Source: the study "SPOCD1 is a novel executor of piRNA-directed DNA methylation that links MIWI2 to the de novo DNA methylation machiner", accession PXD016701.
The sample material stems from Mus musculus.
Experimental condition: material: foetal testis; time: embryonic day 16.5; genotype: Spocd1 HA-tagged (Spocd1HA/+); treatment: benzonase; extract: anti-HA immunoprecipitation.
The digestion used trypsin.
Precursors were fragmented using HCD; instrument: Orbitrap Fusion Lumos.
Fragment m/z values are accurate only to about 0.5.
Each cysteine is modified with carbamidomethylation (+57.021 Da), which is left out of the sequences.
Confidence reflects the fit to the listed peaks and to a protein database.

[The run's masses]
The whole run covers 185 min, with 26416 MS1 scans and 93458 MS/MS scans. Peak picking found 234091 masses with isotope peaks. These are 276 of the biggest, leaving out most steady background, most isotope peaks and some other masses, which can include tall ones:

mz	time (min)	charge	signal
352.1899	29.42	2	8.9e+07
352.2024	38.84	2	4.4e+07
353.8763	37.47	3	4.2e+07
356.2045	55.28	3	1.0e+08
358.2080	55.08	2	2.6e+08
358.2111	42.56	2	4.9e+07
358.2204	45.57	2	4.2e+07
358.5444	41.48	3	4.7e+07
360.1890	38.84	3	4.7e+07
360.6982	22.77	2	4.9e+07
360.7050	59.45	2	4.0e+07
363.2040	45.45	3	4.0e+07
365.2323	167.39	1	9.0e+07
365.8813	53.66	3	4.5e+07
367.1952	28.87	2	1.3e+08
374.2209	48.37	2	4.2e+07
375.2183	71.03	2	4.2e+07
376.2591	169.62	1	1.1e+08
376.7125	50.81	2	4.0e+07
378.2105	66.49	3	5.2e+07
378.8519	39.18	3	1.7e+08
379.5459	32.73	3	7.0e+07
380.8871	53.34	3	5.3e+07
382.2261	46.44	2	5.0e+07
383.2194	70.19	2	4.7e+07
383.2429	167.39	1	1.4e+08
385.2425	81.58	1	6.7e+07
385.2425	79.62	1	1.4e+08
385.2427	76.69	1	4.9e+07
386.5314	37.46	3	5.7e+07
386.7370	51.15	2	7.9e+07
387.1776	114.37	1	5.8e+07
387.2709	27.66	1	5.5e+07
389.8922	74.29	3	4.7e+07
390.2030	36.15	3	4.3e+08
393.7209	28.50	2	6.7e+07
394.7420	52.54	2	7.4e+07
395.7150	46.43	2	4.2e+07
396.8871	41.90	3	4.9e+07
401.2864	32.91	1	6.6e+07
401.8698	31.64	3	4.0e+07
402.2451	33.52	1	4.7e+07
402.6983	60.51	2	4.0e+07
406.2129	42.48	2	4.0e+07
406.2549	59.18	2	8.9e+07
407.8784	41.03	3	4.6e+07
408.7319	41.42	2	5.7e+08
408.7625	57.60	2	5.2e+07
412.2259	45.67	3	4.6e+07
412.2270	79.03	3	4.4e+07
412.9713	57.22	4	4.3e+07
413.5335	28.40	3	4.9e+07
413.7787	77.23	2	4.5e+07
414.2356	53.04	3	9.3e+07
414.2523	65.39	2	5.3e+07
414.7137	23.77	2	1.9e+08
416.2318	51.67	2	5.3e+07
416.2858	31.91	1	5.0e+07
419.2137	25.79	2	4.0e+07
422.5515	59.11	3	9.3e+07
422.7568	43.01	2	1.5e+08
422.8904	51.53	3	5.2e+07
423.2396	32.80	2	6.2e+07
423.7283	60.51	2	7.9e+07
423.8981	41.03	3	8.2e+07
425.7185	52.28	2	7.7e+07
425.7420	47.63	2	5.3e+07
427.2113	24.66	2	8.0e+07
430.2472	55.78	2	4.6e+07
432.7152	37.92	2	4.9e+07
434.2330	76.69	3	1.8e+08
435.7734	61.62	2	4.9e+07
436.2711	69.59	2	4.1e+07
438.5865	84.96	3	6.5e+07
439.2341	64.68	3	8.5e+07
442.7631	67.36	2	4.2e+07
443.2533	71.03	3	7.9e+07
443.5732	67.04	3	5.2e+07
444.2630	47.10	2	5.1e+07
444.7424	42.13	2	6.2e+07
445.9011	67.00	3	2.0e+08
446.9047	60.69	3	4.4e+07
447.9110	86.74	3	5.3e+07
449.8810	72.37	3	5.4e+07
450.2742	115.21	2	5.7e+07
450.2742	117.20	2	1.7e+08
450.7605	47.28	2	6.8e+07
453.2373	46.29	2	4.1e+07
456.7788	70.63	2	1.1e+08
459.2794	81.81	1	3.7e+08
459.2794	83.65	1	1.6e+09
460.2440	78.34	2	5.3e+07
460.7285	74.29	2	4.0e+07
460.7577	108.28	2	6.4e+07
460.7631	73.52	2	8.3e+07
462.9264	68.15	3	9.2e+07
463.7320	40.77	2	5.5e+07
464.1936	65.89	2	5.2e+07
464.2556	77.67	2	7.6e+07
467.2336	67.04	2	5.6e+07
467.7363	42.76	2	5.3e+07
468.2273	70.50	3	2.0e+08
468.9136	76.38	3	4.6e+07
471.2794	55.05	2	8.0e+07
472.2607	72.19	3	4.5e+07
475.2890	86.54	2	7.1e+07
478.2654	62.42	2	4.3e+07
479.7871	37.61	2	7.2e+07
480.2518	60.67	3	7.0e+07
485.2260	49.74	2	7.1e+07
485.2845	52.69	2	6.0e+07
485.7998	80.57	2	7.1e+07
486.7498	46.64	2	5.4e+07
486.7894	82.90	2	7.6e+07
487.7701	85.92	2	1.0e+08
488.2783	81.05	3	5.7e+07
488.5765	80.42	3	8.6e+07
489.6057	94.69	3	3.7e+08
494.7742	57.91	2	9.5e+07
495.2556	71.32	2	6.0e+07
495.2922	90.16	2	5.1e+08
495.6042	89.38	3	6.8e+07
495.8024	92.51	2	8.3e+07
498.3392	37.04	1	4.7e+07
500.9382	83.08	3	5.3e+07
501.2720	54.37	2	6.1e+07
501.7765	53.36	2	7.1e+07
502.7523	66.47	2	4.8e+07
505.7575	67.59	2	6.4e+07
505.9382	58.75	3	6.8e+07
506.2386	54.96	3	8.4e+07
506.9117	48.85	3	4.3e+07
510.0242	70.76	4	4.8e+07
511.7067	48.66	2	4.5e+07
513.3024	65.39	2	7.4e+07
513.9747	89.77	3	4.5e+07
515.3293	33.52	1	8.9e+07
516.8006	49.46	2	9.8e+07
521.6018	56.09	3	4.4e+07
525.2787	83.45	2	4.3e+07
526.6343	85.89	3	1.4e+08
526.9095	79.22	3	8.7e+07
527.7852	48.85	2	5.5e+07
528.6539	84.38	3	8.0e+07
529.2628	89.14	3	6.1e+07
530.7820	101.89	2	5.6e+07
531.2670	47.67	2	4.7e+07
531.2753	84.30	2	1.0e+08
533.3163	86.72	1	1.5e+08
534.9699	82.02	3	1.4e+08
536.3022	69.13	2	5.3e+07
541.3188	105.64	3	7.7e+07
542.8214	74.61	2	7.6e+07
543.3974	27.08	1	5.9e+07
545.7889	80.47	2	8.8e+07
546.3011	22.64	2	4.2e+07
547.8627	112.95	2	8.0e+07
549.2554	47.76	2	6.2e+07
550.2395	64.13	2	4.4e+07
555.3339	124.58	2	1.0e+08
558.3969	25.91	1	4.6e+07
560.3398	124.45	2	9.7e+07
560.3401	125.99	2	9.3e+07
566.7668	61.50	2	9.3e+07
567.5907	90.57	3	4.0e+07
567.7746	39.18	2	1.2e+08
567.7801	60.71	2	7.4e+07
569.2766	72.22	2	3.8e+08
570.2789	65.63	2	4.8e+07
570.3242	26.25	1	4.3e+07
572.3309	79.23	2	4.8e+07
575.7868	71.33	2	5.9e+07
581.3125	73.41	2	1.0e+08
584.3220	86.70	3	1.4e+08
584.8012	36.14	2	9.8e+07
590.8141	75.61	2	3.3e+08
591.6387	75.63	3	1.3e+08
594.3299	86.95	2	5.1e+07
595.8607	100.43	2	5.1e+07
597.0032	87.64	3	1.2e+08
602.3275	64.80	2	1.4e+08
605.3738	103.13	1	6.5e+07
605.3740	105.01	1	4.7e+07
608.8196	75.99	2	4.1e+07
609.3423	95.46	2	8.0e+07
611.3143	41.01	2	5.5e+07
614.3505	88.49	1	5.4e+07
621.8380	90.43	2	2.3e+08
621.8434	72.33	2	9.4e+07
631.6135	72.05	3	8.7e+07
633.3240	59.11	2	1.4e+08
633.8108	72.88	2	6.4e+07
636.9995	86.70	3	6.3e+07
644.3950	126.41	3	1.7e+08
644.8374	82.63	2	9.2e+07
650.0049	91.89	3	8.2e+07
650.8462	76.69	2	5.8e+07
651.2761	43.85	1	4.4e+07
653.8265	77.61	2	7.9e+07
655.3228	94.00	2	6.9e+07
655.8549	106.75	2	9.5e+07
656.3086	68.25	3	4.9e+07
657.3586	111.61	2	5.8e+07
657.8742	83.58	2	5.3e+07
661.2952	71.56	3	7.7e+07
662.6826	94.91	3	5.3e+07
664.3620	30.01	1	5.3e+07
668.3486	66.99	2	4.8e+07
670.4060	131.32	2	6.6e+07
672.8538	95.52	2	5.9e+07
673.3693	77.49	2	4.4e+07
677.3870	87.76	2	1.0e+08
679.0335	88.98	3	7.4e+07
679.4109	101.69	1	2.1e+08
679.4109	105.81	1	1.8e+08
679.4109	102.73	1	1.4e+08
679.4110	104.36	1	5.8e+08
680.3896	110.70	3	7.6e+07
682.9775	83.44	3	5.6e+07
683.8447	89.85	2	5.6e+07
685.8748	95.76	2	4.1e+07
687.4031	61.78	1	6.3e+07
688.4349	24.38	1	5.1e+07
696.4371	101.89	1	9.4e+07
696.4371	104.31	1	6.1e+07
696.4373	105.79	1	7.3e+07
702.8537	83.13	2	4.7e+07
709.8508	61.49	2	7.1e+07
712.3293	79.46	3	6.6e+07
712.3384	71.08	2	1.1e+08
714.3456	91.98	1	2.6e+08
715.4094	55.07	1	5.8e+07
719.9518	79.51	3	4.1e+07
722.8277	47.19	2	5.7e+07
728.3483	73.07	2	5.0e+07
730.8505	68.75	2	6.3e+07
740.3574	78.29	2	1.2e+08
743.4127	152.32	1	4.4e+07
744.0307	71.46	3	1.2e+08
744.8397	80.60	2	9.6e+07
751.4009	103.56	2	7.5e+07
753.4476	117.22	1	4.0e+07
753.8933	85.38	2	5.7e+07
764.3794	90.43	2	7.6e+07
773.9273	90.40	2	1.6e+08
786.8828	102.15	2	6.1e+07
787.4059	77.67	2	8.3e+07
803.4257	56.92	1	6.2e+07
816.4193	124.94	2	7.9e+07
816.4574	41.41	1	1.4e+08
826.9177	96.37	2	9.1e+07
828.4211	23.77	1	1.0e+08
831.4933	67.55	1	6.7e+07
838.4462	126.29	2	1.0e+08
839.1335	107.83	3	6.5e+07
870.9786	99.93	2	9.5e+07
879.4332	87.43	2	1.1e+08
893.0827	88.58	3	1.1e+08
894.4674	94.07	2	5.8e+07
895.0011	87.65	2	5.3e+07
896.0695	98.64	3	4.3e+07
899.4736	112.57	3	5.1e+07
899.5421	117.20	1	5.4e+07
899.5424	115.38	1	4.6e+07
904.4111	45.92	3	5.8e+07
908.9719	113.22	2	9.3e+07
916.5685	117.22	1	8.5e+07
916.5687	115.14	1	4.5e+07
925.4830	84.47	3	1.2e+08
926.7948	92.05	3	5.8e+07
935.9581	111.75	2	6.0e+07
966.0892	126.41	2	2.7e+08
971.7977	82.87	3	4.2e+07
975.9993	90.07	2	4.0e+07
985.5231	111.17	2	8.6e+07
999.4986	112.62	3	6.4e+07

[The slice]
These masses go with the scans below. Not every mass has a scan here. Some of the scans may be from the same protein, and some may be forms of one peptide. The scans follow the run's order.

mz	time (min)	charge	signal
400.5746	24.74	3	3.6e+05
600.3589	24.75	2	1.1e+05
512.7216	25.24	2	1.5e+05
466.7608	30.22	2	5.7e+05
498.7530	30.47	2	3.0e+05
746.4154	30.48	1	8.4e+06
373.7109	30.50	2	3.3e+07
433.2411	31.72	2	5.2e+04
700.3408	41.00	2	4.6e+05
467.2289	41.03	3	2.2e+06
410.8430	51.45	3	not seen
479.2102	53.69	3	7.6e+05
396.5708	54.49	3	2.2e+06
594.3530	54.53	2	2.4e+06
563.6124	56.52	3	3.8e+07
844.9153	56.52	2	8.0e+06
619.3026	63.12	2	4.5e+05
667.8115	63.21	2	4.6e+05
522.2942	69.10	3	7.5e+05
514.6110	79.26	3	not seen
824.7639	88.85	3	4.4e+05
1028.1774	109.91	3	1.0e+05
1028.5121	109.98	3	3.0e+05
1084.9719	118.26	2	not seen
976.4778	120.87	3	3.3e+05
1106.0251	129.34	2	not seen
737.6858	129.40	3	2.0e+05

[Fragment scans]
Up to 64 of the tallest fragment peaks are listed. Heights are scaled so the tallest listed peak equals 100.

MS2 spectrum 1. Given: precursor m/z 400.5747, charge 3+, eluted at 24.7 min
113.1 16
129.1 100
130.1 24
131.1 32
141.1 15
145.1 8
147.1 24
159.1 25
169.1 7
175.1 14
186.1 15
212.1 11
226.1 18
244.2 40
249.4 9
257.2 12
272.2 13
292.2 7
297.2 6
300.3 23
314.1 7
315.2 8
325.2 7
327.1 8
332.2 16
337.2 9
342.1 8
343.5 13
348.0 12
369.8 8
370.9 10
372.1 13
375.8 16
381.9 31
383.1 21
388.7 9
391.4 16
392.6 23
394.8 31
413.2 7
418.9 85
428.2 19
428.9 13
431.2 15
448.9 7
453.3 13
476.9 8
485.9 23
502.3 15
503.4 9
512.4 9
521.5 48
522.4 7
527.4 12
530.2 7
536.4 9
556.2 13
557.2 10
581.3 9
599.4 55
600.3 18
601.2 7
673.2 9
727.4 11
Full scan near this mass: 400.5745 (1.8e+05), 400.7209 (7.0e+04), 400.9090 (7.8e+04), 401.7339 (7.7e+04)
Peaks accounted for:
y1-H2O: 129.1
y6: 599.4
y10++: 521.5
a2: 131.1
y11+++: 381.9
p-H2O+++: 394.8
b2: 159.1
y1: 147.1
y6++: 300.3
y9++: 485.9
y8++: 428.2
y6 isotope: 600.3
y3: 332.2
y5: 502.3
b2-H2O: 141.1
y4: 431.2
b11++: 527.4
y2-H2O or b8+++: 257.2
b3-H2O: 212.1
y7: 727.4
b4-H2O: 327.1
y9-H2O++: 476.9
y3-NH3: 315.2
y3-H2O: 314.1
y4-H2O: 413.2
Match: GTADKKPAVGKK (99%)
Source protein: Large ribosomal subunit protein uL4 (Rpl4, Q9D8E6)

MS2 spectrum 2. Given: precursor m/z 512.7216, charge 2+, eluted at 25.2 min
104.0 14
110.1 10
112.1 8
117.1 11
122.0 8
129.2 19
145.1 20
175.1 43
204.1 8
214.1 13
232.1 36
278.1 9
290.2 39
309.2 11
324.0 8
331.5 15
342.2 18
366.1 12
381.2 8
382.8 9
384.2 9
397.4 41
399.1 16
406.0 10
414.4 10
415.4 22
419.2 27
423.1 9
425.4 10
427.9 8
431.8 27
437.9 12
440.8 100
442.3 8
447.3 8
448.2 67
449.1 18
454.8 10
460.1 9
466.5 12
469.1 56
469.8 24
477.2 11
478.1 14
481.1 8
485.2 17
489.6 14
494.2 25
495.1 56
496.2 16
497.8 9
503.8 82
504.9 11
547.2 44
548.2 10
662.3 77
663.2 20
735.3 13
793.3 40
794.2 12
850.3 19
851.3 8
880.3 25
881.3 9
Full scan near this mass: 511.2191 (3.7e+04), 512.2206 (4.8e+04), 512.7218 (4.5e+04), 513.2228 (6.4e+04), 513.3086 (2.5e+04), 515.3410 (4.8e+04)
Peaks accounted for:
y7++: 440.8
p-H2O++: 503.8
y5: 662.3
y8++: 469.1
y4: 547.2
y1: 175.1
y6++: 397.4
y6: 793.3
y2: 290.2
b3: 232.1
y3: 419.2
y7: 880.3
b2: 145.1
y5 isotope: 663.2
b8: 850.3
b5: 478.1
imm(M): 104.0
b7: 735.3
b3-H2O: 214.1
y6 isotope: 794.2
a2: 117.1
y4 isotope: 548.2
b5-H2O: 460.1
y7 isotope: 881.3
b8 isotope: 851.3
a3: 204.1
Match: SGSMDKEDR (99%)
Source protein: Calcium-activated chloride channel regulator 3A-1 (Clca3a1, Q9QX15)

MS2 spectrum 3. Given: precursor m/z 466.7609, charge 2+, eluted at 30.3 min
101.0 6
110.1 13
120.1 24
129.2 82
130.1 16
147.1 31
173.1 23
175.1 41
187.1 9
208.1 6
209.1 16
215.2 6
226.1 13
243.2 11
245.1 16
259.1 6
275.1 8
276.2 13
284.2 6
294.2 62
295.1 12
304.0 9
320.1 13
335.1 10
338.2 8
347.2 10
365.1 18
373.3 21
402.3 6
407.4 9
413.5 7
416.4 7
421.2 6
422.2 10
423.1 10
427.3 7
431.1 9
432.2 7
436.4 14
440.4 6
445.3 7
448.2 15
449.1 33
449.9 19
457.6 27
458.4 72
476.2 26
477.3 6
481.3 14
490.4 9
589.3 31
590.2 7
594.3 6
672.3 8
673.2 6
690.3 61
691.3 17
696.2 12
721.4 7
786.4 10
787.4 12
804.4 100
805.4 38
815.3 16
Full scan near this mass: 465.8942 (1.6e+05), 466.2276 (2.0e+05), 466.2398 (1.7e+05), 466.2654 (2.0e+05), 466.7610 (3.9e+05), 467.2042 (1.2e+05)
Peaks accounted for:
y7: 804.4
b5++: 294.2
y6: 690.3
y1: 175.1
y7 isotope: 805.4
y5: 589.3
p-H2O++: 457.6
y4: 476.2
y6 isotope: 691.3
b2-NH3: 226.1
y2: 276.2
y7-NH3: 787.4
b2: 243.2
y7-H2O: 786.4
y3: 347.2
y6-H2O: 672.3
y5 isotope: 590.2
a2: 215.2
y4 isotope: 477.3
a1: 101.0
y2-NH3: 259.1
b4-NH3: 440.4
Match: KNTIEATR (99%)
Source protein: Calcium-activated chloride channel regulator 3A-1 (Clca3a1, Q9QX15)

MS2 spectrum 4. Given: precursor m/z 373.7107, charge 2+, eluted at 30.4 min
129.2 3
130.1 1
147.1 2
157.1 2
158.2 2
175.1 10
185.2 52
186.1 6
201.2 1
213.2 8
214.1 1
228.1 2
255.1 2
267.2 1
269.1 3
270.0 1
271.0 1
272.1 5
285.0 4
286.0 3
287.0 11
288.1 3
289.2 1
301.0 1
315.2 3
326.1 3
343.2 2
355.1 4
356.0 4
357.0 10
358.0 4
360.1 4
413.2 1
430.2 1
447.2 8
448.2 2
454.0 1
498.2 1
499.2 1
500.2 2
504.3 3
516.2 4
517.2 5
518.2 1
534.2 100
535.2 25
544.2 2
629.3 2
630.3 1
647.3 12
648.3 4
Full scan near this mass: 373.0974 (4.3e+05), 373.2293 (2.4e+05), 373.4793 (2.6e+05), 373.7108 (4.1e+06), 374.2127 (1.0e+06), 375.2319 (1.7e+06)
Peaks accounted for:
y5: 534.2
a2: 185.2
y5 isotope: 535.2
y6: 647.3
y1: 175.1
y4: 447.2
b2: 213.2
y5-NH3: 517.2
y6 isotope: 648.3
y5-H2O: 516.2
y3: 360.1
y3-NH3: 343.2
y4 isotope: 448.2
y5-NH3 isotope: 518.2
Match: VISSANR (98%)
Source protein: Large ribosomal subunit protein uL2 (Rpl8, P62918)

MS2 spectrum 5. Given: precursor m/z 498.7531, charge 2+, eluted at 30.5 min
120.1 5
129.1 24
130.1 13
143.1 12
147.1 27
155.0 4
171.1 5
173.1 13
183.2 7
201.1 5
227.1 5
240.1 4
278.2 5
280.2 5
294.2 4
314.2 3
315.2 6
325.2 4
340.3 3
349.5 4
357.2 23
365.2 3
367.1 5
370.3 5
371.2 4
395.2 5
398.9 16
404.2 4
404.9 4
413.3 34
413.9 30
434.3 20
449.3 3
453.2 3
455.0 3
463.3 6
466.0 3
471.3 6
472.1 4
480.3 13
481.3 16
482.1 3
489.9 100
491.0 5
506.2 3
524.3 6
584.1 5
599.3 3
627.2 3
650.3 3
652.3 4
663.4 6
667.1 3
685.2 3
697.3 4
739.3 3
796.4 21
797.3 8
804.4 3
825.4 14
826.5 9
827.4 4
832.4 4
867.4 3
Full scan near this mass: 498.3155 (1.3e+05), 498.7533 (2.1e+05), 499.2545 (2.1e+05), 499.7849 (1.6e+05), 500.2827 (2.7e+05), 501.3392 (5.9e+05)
Peaks accounted for:
p-H2O++: 489.9
y1: 147.1
y1-H2O: 129.1
y7: 796.4
y8++: 434.3
y7++: 398.9
a2: 173.1
y7 isotope: 797.3
b2-H2O: 183.2
y4: 524.3
b2: 201.1
y3: 395.2
imm(F): 120.1
y5: 652.3
y2: 294.2
b3-H2O: 240.1
b8-H2O: 832.4
y8: 867.4
y4-H2O: 506.2
Match: EAGSKETFK (99%)
Source protein: Calcium-activated chloride channel regulator 3A-1 (Clca3a1, Q9QX15)

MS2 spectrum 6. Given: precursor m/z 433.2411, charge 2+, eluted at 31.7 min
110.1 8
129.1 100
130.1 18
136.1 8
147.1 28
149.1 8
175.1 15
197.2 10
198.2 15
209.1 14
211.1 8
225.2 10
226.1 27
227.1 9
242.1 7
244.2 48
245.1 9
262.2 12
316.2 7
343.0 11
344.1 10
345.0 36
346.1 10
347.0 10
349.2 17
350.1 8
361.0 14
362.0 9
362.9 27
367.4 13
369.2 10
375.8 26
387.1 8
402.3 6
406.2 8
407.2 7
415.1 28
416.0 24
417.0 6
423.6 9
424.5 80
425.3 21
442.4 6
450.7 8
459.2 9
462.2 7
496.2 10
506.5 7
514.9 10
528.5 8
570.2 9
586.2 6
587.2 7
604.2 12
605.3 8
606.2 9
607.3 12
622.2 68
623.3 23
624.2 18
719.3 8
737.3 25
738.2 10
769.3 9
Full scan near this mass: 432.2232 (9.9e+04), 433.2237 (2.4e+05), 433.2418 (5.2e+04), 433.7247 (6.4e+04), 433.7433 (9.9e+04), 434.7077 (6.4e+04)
Peaks accounted for:
y1-H2O: 129.1
p-H2O++: 424.5
y2-H2O: 244.2
y1: 147.1
y6: 737.3
b5: 604.2
y2: 262.2
y4: 496.2
b2-NH3: 225.2
y6 isotope: 738.2
y6++: 369.2
imm(Y): 136.1
b6: 719.3
b5-NH3: 587.2
b2: 242.1
b5-H2O: 586.2
Match: KLQAYDK (99%)
Source protein: Cohesin subunit SA-3 (Stag3, O70576)

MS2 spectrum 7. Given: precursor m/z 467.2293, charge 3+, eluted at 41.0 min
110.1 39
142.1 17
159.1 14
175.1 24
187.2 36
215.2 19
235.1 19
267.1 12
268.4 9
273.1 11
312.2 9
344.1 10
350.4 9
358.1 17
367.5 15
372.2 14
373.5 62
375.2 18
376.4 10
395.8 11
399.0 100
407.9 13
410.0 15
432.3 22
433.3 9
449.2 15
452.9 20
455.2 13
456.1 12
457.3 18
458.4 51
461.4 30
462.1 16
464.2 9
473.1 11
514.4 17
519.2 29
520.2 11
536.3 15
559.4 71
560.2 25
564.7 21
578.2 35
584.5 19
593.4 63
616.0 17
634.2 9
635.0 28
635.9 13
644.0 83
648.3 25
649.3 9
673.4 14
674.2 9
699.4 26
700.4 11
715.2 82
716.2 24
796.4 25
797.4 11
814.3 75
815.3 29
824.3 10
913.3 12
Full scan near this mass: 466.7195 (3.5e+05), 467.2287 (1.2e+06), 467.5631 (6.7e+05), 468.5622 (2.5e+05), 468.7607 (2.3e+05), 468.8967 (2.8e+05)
Peaks accounted for:
y11++: 644.0
y5: 715.2
y6: 814.3
y10++: 593.4
imm(H): 110.1
a2: 187.2
y4: 578.2
p-H2O+++: 461.4
y6 isotope: 815.3
y5 isotope: 716.2
y1: 175.1
y9++: 564.7
b2: 215.2
y7++: 457.3
y8++: 514.4
y5++: 358.1
y6++: 407.9
y7: 913.3
y3: 464.2
Match: ITGTNVVHNCER (99%)
Source protein: Calcium-activated chloride channel regulator 3A-1 (Clca3a1, Q9QX15)

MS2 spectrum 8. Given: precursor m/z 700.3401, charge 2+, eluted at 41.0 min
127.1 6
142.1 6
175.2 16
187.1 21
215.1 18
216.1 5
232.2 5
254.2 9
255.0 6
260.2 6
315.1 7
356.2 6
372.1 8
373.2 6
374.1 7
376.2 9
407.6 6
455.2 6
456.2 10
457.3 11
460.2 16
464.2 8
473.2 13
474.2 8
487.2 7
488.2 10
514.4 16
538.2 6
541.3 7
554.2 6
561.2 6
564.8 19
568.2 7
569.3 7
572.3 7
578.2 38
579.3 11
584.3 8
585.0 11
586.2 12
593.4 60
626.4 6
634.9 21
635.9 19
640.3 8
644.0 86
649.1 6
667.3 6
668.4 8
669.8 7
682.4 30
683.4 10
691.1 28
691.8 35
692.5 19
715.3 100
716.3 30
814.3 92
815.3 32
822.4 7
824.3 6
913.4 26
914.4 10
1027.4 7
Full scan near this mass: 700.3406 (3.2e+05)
Same neutral mass as scan 7, at another charge and at about the same time. Recurring here: scan 7's y6, y6++, y7, y7++, y8++, y9++, y10++ and y11++.
Peaks accounted for:
y5: 715.3
y6: 814.3
y11++: 644.0
y10++: 593.4
y4: 578.2
p-H2O++: 691.8
y6 isotope: 815.3
y5 isotope: 716.3
y7: 913.4
a2: 187.1
y11-H2O++: 634.9
y9++: 564.8
b2: 215.1
y8++: 514.4
y1: 175.2
b6: 586.2
y4 isotope: 579.3
y7++: 457.3
y7 isotope: 914.4
b3-H2O: 254.2
b7-NH3: 668.4
y3: 464.2
b6-NH3: 569.3
b5: 487.2
y8: 1027.4
b6-H2O: 568.2
b8: 822.4
y6++: 407.6
y4-NH3: 561.2
b4: 373.2
b7-H2O: 667.3
b4-NH3: 356.2
Match: ITGTNVVHNCER (99%)
Source protein: Calcium-activated chloride channel regulator 3A-1 (Clca3a1, Q9QX15)

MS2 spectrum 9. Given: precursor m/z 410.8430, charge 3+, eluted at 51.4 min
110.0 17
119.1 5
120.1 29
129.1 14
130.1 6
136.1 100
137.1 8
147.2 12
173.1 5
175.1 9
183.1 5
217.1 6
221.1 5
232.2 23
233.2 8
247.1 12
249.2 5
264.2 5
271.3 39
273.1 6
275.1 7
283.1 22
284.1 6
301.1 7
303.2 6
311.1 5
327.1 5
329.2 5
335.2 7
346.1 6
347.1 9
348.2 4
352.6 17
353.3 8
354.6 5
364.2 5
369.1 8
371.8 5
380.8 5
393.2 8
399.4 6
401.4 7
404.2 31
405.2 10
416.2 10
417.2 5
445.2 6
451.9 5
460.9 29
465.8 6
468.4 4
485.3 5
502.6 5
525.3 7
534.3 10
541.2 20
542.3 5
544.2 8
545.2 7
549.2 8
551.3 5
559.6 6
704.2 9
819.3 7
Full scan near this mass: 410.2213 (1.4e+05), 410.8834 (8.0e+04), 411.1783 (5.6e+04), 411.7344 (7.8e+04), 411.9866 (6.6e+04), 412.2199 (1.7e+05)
Peaks accounted for:
imm(Y): 136.1
y5++: 271.3
y4: 404.2
y8++: 460.9
imm(F): 120.1
y2: 232.2
a2: 283.1
y5: 541.2
imm(H): 110.0
y6++: 352.6
y9++: 534.3
y4 isotope: 405.2
y3: 347.1
y6: 704.2
y1: 175.1
y7: 819.3
y5 isotope: 542.3
b2: 311.1
y3-H2O: 329.2
Match: YFTDYHGN(deam)GR (90%)
Source protein: Calcium-activated chloride channel regulator 3A-1 (Clca3a1, Q9QX15)

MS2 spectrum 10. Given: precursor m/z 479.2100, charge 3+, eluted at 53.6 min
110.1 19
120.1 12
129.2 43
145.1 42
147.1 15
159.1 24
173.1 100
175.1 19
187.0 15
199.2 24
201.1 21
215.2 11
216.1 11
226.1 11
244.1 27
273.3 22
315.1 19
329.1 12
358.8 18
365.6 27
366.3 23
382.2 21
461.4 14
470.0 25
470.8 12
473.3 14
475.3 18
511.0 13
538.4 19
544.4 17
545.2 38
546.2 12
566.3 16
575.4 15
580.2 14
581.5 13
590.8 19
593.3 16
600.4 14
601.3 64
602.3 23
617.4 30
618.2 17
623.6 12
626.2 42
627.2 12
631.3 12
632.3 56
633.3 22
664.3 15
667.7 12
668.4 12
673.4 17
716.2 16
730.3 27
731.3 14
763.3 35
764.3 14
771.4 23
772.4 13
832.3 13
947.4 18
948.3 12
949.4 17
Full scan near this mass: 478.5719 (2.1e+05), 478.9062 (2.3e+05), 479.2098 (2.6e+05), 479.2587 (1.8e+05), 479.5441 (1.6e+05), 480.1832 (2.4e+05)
Peaks accounted for:
b2: 173.1
y10++: 632.3
y5: 626.2
a2: 145.1
y6: 763.3
imm(W): 159.1
y6++: 382.2
imm(H): 110.1
y1: 175.1
y7++: 475.3
y7: 949.4
b6: 673.4
y9++: 575.4
p-H2O+++: 473.3
y6 isotope: 764.3
y8++: 511.0
y5 isotope: 627.2
y11++: 667.7
imm(F): 120.1
b11++: 631.3
Match: TANEAWHGSCFR (99%)
Source protein: LIM domain kinase 2 (Limk2, O54785)

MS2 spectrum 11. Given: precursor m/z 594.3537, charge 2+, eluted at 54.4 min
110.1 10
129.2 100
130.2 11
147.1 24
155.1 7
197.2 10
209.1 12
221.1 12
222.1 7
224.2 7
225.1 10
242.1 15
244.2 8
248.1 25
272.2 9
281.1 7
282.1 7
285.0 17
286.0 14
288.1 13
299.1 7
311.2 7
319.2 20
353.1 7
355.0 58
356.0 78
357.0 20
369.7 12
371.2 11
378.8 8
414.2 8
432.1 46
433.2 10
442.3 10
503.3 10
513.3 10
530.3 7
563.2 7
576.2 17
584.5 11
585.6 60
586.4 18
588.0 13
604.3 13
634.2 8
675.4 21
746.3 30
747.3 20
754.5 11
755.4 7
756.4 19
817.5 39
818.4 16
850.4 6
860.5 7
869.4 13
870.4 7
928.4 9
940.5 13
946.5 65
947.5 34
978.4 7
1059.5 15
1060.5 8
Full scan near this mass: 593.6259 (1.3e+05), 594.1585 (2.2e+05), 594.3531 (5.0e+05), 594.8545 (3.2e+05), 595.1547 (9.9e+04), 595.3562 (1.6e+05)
Peaks accounted for:
y1-H2O: 129.2
y10: 946.5
p-H2O++: 585.6
y4: 432.1
y9: 817.5
y10 isotope: 947.5
y8: 746.3
y2: 248.1
y1: 147.1
y7: 675.4
y3: 319.2
b8: 756.4
y9 isotope: 818.4
y11: 1059.5
b2: 242.1
b10: 940.5
y6: 604.3
b9: 869.4
b3: 371.2
y4 isotope: 433.2
b5: 513.3
y5: 503.3
b4: 442.3
b2-NH3: 225.1
y11 isotope: 1060.5
b8++: 378.8
y11++: 530.3
b2-H2O: 224.2
b9 isotope: 870.4
b3-H2O: 353.1
Match: KLEAAATALATK (99%)
Source protein: Large ribosomal subunit protein uL4 (Rpl4, Q9D8E6)

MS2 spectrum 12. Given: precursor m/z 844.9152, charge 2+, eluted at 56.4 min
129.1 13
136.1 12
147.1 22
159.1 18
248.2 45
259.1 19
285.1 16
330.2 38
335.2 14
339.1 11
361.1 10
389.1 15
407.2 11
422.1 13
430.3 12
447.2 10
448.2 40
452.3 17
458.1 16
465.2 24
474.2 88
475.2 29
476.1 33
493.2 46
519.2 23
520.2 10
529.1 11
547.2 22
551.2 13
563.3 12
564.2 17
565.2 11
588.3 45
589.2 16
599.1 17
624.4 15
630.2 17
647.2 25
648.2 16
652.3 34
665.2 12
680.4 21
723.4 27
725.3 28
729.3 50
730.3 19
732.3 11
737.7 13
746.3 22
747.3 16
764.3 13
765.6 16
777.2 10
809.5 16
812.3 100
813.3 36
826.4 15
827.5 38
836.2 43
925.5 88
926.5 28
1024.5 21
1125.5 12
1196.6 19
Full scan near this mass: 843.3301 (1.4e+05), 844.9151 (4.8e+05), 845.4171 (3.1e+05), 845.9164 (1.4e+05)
Peaks accounted for:
y7: 812.3
y4: 474.2
y8: 925.5
b5: 493.2
y2: 248.2
y5: 588.3
p-H2O++: 836.2
b4: 330.2
y7 isotope: 813.3
b5-NH3: 476.1
y6: 725.3
y8 isotope: 926.5
b7-H2O: 647.2
a5: 465.2
y1: 147.1
b8-H2O: 746.3
b6-NH3: 547.2
y9: 1024.5
y12++: 680.4
y11: 1196.6
b2: 159.1
b6: 564.2
y15++: 809.5
y5 isotope: 589.2
y1-H2O: 129.1
b8: 764.3
y10: 1125.5
imm(Y): 136.1
b7: 665.2
y10++: 563.3
Match: ASGNYATVISHNPETK (99%)
Source protein: Large ribosomal subunit protein uL2 (Rpl8, P62918)

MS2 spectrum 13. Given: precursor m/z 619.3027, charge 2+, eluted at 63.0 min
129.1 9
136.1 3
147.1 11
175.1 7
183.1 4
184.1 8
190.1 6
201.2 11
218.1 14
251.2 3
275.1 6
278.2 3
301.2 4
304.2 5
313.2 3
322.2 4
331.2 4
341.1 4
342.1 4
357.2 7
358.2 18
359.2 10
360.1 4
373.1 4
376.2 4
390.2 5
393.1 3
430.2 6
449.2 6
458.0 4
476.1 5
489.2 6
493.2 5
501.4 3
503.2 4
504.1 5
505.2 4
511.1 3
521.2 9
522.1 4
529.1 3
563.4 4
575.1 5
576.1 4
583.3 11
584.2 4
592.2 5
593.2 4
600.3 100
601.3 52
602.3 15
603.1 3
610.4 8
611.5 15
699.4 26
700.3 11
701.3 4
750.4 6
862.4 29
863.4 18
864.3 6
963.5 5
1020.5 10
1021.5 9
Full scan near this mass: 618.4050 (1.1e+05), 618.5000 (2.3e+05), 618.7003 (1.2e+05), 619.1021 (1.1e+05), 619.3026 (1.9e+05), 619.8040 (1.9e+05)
Peaks accounted for:
y5: 600.3
y5 isotope: 601.3
y7: 862.4
y6: 699.4
b4-H2O: 358.2
y7 isotope: 863.4
b2: 218.1
y6 isotope: 700.3
y5-NH3: 583.3
y9: 1020.5
b5-H2O: 521.2
y1: 175.1
b3: 275.1
a2: 190.1
y8: 963.5
y3: 390.2
y4: 503.2
y5-NH3 isotope: 584.2
b4: 376.2
b5-H2O isotope: 522.1
y3-NH3: 373.1
imm(Y): 136.1
Match: GCGTYVPLSQR (99%)
Source protein: LIM domain kinase 2 (Limk2, O54785)

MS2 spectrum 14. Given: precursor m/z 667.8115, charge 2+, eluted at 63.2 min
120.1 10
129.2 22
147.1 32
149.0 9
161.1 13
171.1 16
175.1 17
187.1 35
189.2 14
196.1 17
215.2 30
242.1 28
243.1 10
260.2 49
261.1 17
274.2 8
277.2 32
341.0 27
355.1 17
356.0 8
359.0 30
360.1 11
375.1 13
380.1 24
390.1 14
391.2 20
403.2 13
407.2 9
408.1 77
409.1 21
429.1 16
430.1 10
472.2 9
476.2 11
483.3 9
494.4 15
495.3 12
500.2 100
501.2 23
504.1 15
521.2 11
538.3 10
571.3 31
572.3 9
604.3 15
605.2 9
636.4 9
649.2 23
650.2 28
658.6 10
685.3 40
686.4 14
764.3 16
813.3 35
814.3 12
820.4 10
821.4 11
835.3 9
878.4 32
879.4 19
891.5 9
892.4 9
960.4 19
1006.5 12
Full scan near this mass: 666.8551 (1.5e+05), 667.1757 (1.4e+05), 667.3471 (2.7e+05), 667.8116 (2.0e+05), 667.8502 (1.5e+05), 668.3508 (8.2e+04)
Peaks accounted for:
y4: 500.2
b3: 260.2
y6: 685.3
y7: 813.3
y5: 571.3
b6: 650.2
b3-H2O: 242.1
y4 isotope: 501.2
y8: 960.4
y1: 175.1
b7: 764.3
b2-H2O: 171.1
b5-H2O: 504.1
b2: 189.2
y6 isotope: 686.4
y3: 403.2
b4: 375.1
a2: 161.1
y7 isotope: 814.3
y9++: 538.3
imm(F): 120.1
y5 isotope: 572.3
b8: 835.3
y7++: 407.2
Match: TSADFQNAPPMR (99%)
Source protein: Calcium-activated chloride channel regulator 3A-1 (Clca3a1, Q9QX15)

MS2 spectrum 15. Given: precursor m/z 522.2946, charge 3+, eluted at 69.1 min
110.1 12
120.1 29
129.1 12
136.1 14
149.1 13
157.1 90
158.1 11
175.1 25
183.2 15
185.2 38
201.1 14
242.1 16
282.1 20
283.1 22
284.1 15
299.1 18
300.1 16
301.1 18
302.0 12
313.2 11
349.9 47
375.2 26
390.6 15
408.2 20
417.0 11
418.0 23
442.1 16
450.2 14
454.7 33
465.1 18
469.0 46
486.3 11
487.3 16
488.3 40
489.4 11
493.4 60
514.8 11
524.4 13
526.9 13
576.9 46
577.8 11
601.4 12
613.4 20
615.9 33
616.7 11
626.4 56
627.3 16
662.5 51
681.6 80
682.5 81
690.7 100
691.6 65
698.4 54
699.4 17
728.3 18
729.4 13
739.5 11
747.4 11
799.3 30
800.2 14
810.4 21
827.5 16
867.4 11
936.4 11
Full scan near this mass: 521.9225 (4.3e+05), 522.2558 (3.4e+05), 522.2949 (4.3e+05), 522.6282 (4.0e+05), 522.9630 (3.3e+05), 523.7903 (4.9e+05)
Peaks accounted for:
y13++: 690.7
a2 or y1-H2O: 157.1
y14+++: 493.4
y6: 698.4
y12++: 662.5
y6++: 349.9
y4: 488.3
b2: 185.2
y3: 375.2
y1: 175.1
b5-H2O: 408.2
y6 isotope: 699.4
b3: 242.1
y7: 827.5
y12+++: 442.1
y9++: 526.9
y5: 601.4
y14++: 739.5
y4 isotope: 489.4
b9: 867.4
Match: SPGPSSPKEPLLLSR (99%)
Source protein: LIM domain kinase 2 (Limk2, O54785)

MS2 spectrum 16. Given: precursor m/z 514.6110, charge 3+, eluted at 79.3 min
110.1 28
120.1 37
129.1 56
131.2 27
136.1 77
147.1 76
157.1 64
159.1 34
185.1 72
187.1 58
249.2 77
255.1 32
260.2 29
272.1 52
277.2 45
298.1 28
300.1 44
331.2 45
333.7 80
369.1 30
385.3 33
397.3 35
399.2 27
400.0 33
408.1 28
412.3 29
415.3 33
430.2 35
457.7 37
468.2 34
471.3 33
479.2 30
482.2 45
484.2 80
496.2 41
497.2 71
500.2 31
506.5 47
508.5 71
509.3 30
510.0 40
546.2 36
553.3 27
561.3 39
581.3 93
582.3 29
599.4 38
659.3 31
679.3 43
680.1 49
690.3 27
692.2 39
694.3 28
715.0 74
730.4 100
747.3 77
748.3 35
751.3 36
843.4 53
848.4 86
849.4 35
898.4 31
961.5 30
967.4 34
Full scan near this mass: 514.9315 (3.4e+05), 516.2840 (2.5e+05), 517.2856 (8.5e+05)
Peaks accounted for:
b5: 581.3
y8: 848.4
y7: 747.3
y1: 147.1
y13++: 715.0
b2: 185.1
a2: 157.1
y1-H2O: 129.1
b4: 482.2
y3: 331.2
y12++: 679.3
y5: 561.3
y11++: 599.4
y8 isotope: 849.4
y4: 430.2
y7 isotope: 748.3
y9: 961.5
y4-H2O: 412.3
b5 isotope: 582.3
y2: 260.2
imm(H): 110.1
b6: 694.3
y6: 690.3
a5: 553.3
Match: LACHVLTGEMVAIK (99%)
Source protein: Maternal embryonic leucine zipper kinase (Melk, Q61846)

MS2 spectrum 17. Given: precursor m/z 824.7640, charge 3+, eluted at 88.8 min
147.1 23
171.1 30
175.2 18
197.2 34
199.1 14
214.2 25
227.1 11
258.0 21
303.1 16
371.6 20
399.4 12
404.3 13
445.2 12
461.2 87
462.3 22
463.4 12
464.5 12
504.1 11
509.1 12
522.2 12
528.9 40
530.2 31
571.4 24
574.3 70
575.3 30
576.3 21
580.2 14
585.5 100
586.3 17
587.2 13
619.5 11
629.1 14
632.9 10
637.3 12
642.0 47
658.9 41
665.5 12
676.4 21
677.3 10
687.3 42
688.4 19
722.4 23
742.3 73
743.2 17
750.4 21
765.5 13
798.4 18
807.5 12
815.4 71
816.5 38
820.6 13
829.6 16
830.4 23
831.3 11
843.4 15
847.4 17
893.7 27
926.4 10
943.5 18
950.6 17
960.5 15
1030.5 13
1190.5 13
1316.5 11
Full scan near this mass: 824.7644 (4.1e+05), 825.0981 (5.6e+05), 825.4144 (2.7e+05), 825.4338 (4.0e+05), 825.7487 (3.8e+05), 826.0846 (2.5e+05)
Peaks accounted for:
b13++: 585.5
y4: 461.2
y7: 815.4
y5: 574.3
b14++: 642.0
y6: 687.3
b12++: 528.9
y7 isotope: 816.5
y5 isotope: 575.3
b18++: 893.7
b2: 214.2
b10: 830.4
y4 isotope: 462.3
b8: 676.4
y6 isotope: 688.4
y8: 943.5
y1: 175.2
y7-NH3: 798.4
b17++: 829.6
y2: 303.1
b16++: 765.5
y3: 404.3
y10: 1190.5
y9: 1030.5
b11++: 464.5
b6: 522.2
b6-H2O: 504.1
b10 isotope: 831.3
b8 isotope: 677.3
y8-NH3: 926.4
b14-H2O++: 632.9
Match: GRPGPGPGPGPELICSQQLLGTQR (99%)
Source protein: Cohesin subunit SA-3 (Stag3, O70576)

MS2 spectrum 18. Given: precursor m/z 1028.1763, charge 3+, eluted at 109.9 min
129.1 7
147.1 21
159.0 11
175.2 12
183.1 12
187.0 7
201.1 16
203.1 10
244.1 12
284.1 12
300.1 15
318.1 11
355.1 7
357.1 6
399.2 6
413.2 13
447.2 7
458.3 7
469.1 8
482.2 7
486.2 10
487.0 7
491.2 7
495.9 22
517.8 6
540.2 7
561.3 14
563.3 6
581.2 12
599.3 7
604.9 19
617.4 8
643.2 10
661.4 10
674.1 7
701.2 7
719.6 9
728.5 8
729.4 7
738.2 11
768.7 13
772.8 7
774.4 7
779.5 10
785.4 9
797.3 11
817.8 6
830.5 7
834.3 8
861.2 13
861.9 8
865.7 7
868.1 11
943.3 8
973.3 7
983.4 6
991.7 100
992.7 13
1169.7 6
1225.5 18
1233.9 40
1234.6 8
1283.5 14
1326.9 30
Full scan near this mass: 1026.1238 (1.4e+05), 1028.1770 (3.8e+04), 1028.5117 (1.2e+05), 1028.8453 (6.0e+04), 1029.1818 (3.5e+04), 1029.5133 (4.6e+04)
Peaks accounted for:
y17++: 991.7
y21++: 1233.9
y23++: 1326.9
y8++: 495.9
y10++: 604.9
b2: 201.1
y22++: 1283.5
y9++: 561.3
b4-H2O: 413.2
y13++: 768.7
b2-H2O: 183.1
y1: 175.2
b3-H2O: 284.1
y11++ or y17+++: 661.4
y16++: 943.3
b6: 617.4
y7++: 447.2
y3: 491.2
b6-H2O: 599.3
y14++: 817.8
y20++: 1169.7
Match: LSTESVQDQLPYSVTLISMPATTECRR (99%)
Source protein: LIM domain kinase 2 (Limk2, O54785)

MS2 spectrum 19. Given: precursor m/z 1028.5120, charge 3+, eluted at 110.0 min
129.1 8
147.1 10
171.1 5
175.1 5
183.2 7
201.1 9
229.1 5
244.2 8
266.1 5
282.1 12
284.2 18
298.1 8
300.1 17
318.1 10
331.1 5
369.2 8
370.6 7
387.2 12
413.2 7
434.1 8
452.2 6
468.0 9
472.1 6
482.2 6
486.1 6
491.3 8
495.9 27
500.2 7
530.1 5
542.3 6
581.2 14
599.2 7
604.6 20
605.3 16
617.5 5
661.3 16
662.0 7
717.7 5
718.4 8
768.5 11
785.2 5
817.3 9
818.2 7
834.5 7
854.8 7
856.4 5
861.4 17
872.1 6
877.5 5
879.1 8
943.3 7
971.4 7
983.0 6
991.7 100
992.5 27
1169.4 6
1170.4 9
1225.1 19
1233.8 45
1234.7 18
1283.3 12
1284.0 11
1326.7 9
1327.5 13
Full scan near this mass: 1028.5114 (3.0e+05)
Peaks accounted for:
y17++: 991.7
y21++: 1233.8
y8++: 495.9
y21-NH3++ or y21-H2O++: 1225.1
b3-H2O: 284.2
y15++: 861.4
y11++ or y17+++: 661.3
y22++: 1283.3
y13++: 768.5
y23++: 1326.7
b2: 201.1
y3: 491.3
b4-H2O: 413.2
b6-H2O: 599.2
b9-NH3: 971.4
b5-H2O: 500.2
b2-H2O: 183.2
y20++: 1169.4
b6: 617.5
y1: 175.1
y2: 331.1
Match: LSTESVQDQLPYSVTLISMPATTECRR picked at isotope +1 (99%)
Source protein: LIM domain kinase 2 (Limk2, O54785)

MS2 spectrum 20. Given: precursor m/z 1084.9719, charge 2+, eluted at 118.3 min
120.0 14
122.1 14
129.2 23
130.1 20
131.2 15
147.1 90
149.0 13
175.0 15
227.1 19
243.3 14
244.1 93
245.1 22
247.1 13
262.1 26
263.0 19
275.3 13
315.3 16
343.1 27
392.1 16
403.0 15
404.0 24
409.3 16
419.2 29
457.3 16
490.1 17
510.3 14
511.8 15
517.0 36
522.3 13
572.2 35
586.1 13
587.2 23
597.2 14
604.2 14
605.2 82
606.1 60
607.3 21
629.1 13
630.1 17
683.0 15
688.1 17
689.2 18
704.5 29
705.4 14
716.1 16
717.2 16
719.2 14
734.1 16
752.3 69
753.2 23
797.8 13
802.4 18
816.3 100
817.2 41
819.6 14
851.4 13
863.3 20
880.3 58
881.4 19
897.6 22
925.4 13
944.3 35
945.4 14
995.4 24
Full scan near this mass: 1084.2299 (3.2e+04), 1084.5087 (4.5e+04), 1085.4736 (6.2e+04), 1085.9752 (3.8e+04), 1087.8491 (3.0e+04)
Peaks accounted for:
y6: 816.3
b2: 244.1
b5: 605.2
y6 isotope: 817.2
y4: 572.2
y7: 944.3
b3: 343.1
y2: 262.1
b5-H2O: 587.2
b4: 490.1
b6: 734.1
y3-NH3: 392.1
y3: 409.3
y1: 175.0
y5: 719.2
y7 isotope: 945.4
imm(F): 120.0
Match: WGVFDEYNVDQPFYM(ox)SR (99%)
Source protein: Calcium-activated chloride channel regulator 3A-1 (Clca3a1, Q9QX15)

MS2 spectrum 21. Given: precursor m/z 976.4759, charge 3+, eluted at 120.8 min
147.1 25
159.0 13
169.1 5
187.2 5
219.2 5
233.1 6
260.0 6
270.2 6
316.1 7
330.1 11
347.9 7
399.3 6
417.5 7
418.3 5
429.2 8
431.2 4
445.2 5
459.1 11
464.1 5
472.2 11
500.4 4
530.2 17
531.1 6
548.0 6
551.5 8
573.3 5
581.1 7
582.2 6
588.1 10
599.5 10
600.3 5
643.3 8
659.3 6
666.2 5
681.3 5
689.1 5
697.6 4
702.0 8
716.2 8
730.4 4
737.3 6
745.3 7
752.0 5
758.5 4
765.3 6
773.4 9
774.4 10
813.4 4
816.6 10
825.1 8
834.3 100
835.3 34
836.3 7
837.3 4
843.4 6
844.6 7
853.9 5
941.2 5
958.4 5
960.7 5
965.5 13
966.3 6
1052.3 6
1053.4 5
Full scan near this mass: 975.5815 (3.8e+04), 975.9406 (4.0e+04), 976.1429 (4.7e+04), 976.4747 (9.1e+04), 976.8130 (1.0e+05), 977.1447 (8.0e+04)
Peaks accounted for:
y7: 834.3
y7 isotope: 835.3
y8: 965.5
b14++ or y14-H2O++: 774.4
b13-H2O++ or b13-NH3++: 716.2
b10++: 551.5
b7: 745.3
y8 isotope: 966.3
y6: 737.3
b8-NH3: 843.4
y9: 1052.3
y5: 666.2
y3: 464.1
b4: 431.2
Match: LSTESVQDQLPYSVTLISMPATTECR picked at isotope +1 (90%)
Source protein: LIM domain kinase 2 (Limk2, O54785)

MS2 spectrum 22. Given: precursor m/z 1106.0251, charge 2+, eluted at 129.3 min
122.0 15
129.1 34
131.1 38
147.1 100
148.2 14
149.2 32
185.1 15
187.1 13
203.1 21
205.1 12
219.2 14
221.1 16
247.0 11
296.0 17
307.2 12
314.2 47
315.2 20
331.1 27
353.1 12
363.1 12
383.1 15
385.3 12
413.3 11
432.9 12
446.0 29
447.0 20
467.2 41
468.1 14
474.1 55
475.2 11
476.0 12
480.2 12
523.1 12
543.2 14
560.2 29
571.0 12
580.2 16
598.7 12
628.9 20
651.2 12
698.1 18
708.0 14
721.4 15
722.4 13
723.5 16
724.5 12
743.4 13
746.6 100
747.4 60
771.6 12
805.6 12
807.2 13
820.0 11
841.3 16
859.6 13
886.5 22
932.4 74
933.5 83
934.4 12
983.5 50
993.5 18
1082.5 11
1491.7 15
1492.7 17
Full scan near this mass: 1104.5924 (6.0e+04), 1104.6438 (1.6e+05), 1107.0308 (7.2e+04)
Peaks accounted for:
y13++: 746.6
y1: 147.1
y8: 932.4
y3: 467.2
y1-H2O: 129.1
b5: 560.2
a8: 886.5
y12++: 698.1
y13 isotope: 1492.7
y4: 580.2
y13: 1491.7
y3 isotope: 468.1
a2: 219.2
y5: 651.2
y2: 307.2
b2: 247.0
Match: FVPTDCPPAFFPLAAICCK (99%)
Source protein: LIM domain kinase 2 (Limk2, O54785)

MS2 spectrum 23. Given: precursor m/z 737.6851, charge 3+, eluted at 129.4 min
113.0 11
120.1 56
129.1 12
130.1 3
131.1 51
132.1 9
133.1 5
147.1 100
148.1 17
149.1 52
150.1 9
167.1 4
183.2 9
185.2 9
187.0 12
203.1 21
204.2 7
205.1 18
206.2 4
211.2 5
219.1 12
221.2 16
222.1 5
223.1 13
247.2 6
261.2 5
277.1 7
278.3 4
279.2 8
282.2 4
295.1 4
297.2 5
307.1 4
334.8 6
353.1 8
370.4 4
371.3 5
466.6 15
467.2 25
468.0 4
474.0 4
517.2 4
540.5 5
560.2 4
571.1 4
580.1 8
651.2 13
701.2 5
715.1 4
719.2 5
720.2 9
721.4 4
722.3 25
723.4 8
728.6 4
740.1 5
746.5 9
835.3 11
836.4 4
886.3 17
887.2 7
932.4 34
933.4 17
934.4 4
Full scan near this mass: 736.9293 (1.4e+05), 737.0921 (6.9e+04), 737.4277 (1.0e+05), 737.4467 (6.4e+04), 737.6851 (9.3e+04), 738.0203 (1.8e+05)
Same neutral mass as scan 22, at another charge and at about the same time. Shared peaks include scan 22's b5, y1, y2, y3, y4, y5, y8 and y13++.
Peaks accounted for:
y1: 147.1
imm(F): 120.1
y8: 932.4
y6: 722.3
y3: 467.2
y8 isotope: 933.4
y8++: 466.6
y5: 651.2
b4++: 223.1
y1-H2O: 129.1
a2: 219.1
y7: 835.3
b6: 720.2
y13++: 746.5
y6 isotope: 723.4
y4: 580.1
b2: 247.2
y7 isotope: 836.4
y3 isotope: 468.0
b6 isotope: 721.4
y2: 307.1
b5: 560.2
Match: FVPTDCPPAFFPLAAICCK (99%)
Source protein: LIM domain kinase 2 (Limk2, O54785)

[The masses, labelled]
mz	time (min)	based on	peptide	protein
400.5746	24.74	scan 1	GTADKKPAVGKK	Rpl4
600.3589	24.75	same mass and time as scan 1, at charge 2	GTADKKPAVGKK	Rpl4
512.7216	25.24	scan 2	SGSMDKEDR	Clca3a1
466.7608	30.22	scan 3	KNTIEATR	Clca3a1
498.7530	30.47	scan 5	EAGSKETFK	Clca3a1
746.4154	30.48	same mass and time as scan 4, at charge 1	VISSANR	Rpl8
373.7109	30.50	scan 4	VISSANR	Rpl8
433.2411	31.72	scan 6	KLQAYDK	Stag3
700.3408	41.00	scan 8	ITGTNVVHNCER	Clca3a1
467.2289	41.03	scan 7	ITGTNVVHNCER	Clca3a1
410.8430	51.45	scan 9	YFTDYHGN(deam)GR	Clca3a1
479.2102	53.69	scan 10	TANEAWHGSCFR	Limk2
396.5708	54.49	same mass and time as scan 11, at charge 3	KLEAAATALATK	Rpl4
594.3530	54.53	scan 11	KLEAAATALATK	Rpl4
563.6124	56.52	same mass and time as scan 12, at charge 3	ASGNYATVISHNPETK	Rpl8
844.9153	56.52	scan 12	ASGNYATVISHNPETK	Rpl8
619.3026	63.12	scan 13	GCGTYVPLSQR	Limk2
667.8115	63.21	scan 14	TSADFQNAPPMR	Clca3a1
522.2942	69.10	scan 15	SPGPSSPKEPLLLSR	Limk2
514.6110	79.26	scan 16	LACHVLTGEMVAIK	Melk
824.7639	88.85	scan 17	GRPGPGPGPGPELICSQQLLGTQR	Stag3
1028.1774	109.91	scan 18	LSTESVQDQLPYSVTLISMPATTECRR	Limk2
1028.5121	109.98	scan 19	LSTESVQDQLPYSVTLISMPATTECRR picked at isotope +1	Limk2
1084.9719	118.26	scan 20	WGVFDEYNVDQPFYM(ox)SR	Clca3a1
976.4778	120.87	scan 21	LSTESVQDQLPYSVTLISMPATTECR picked at isotope +1	Limk2
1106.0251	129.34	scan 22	FVPTDCPPAFFPLAAICCK	Limk2
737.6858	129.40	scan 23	FVPTDCPPAFFPLAAICCK	Limk2

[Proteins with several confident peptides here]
- Scans 1 and 11: 2 peptides of Large ribosomal subunit protein uL4 (Rpl4, Q9D8E6). These scans cover residues 353-364 and 373-384 of its 419 residues.
- Scans 2, 3, 5, 7, 8, 9, 14 and 20: 7 peptides of Calcium-activated chloride channel regulator 3A-1 (Clca3a1, Q9QX15). These scans cover residues 162-186, 191-202, 278-289, 316-324, 666-675 and 822-830 of its 902 residues.
- Scans 4 and 12: 2 peptides of Large ribosomal subunit protein uL2 (Rpl8, P62918). These scans cover residues 129-144 and 157-163 of its 257 residues.
- Scans 6 and 17: 2 peptides of Cohesin subunit SA-3 (Stag3, O70576). These scans cover residues 582-588 and 1141-1164 of its 1240 residues.
- Scans 10, 13, 15, 18, 19, 21, 22 and 23: 6 peptides of LIM domain kinase 2 (Limk2, O54785). These scans cover residues 14-24, 28-39, 137-163, 293-307 and 567-585 of its 638 residues.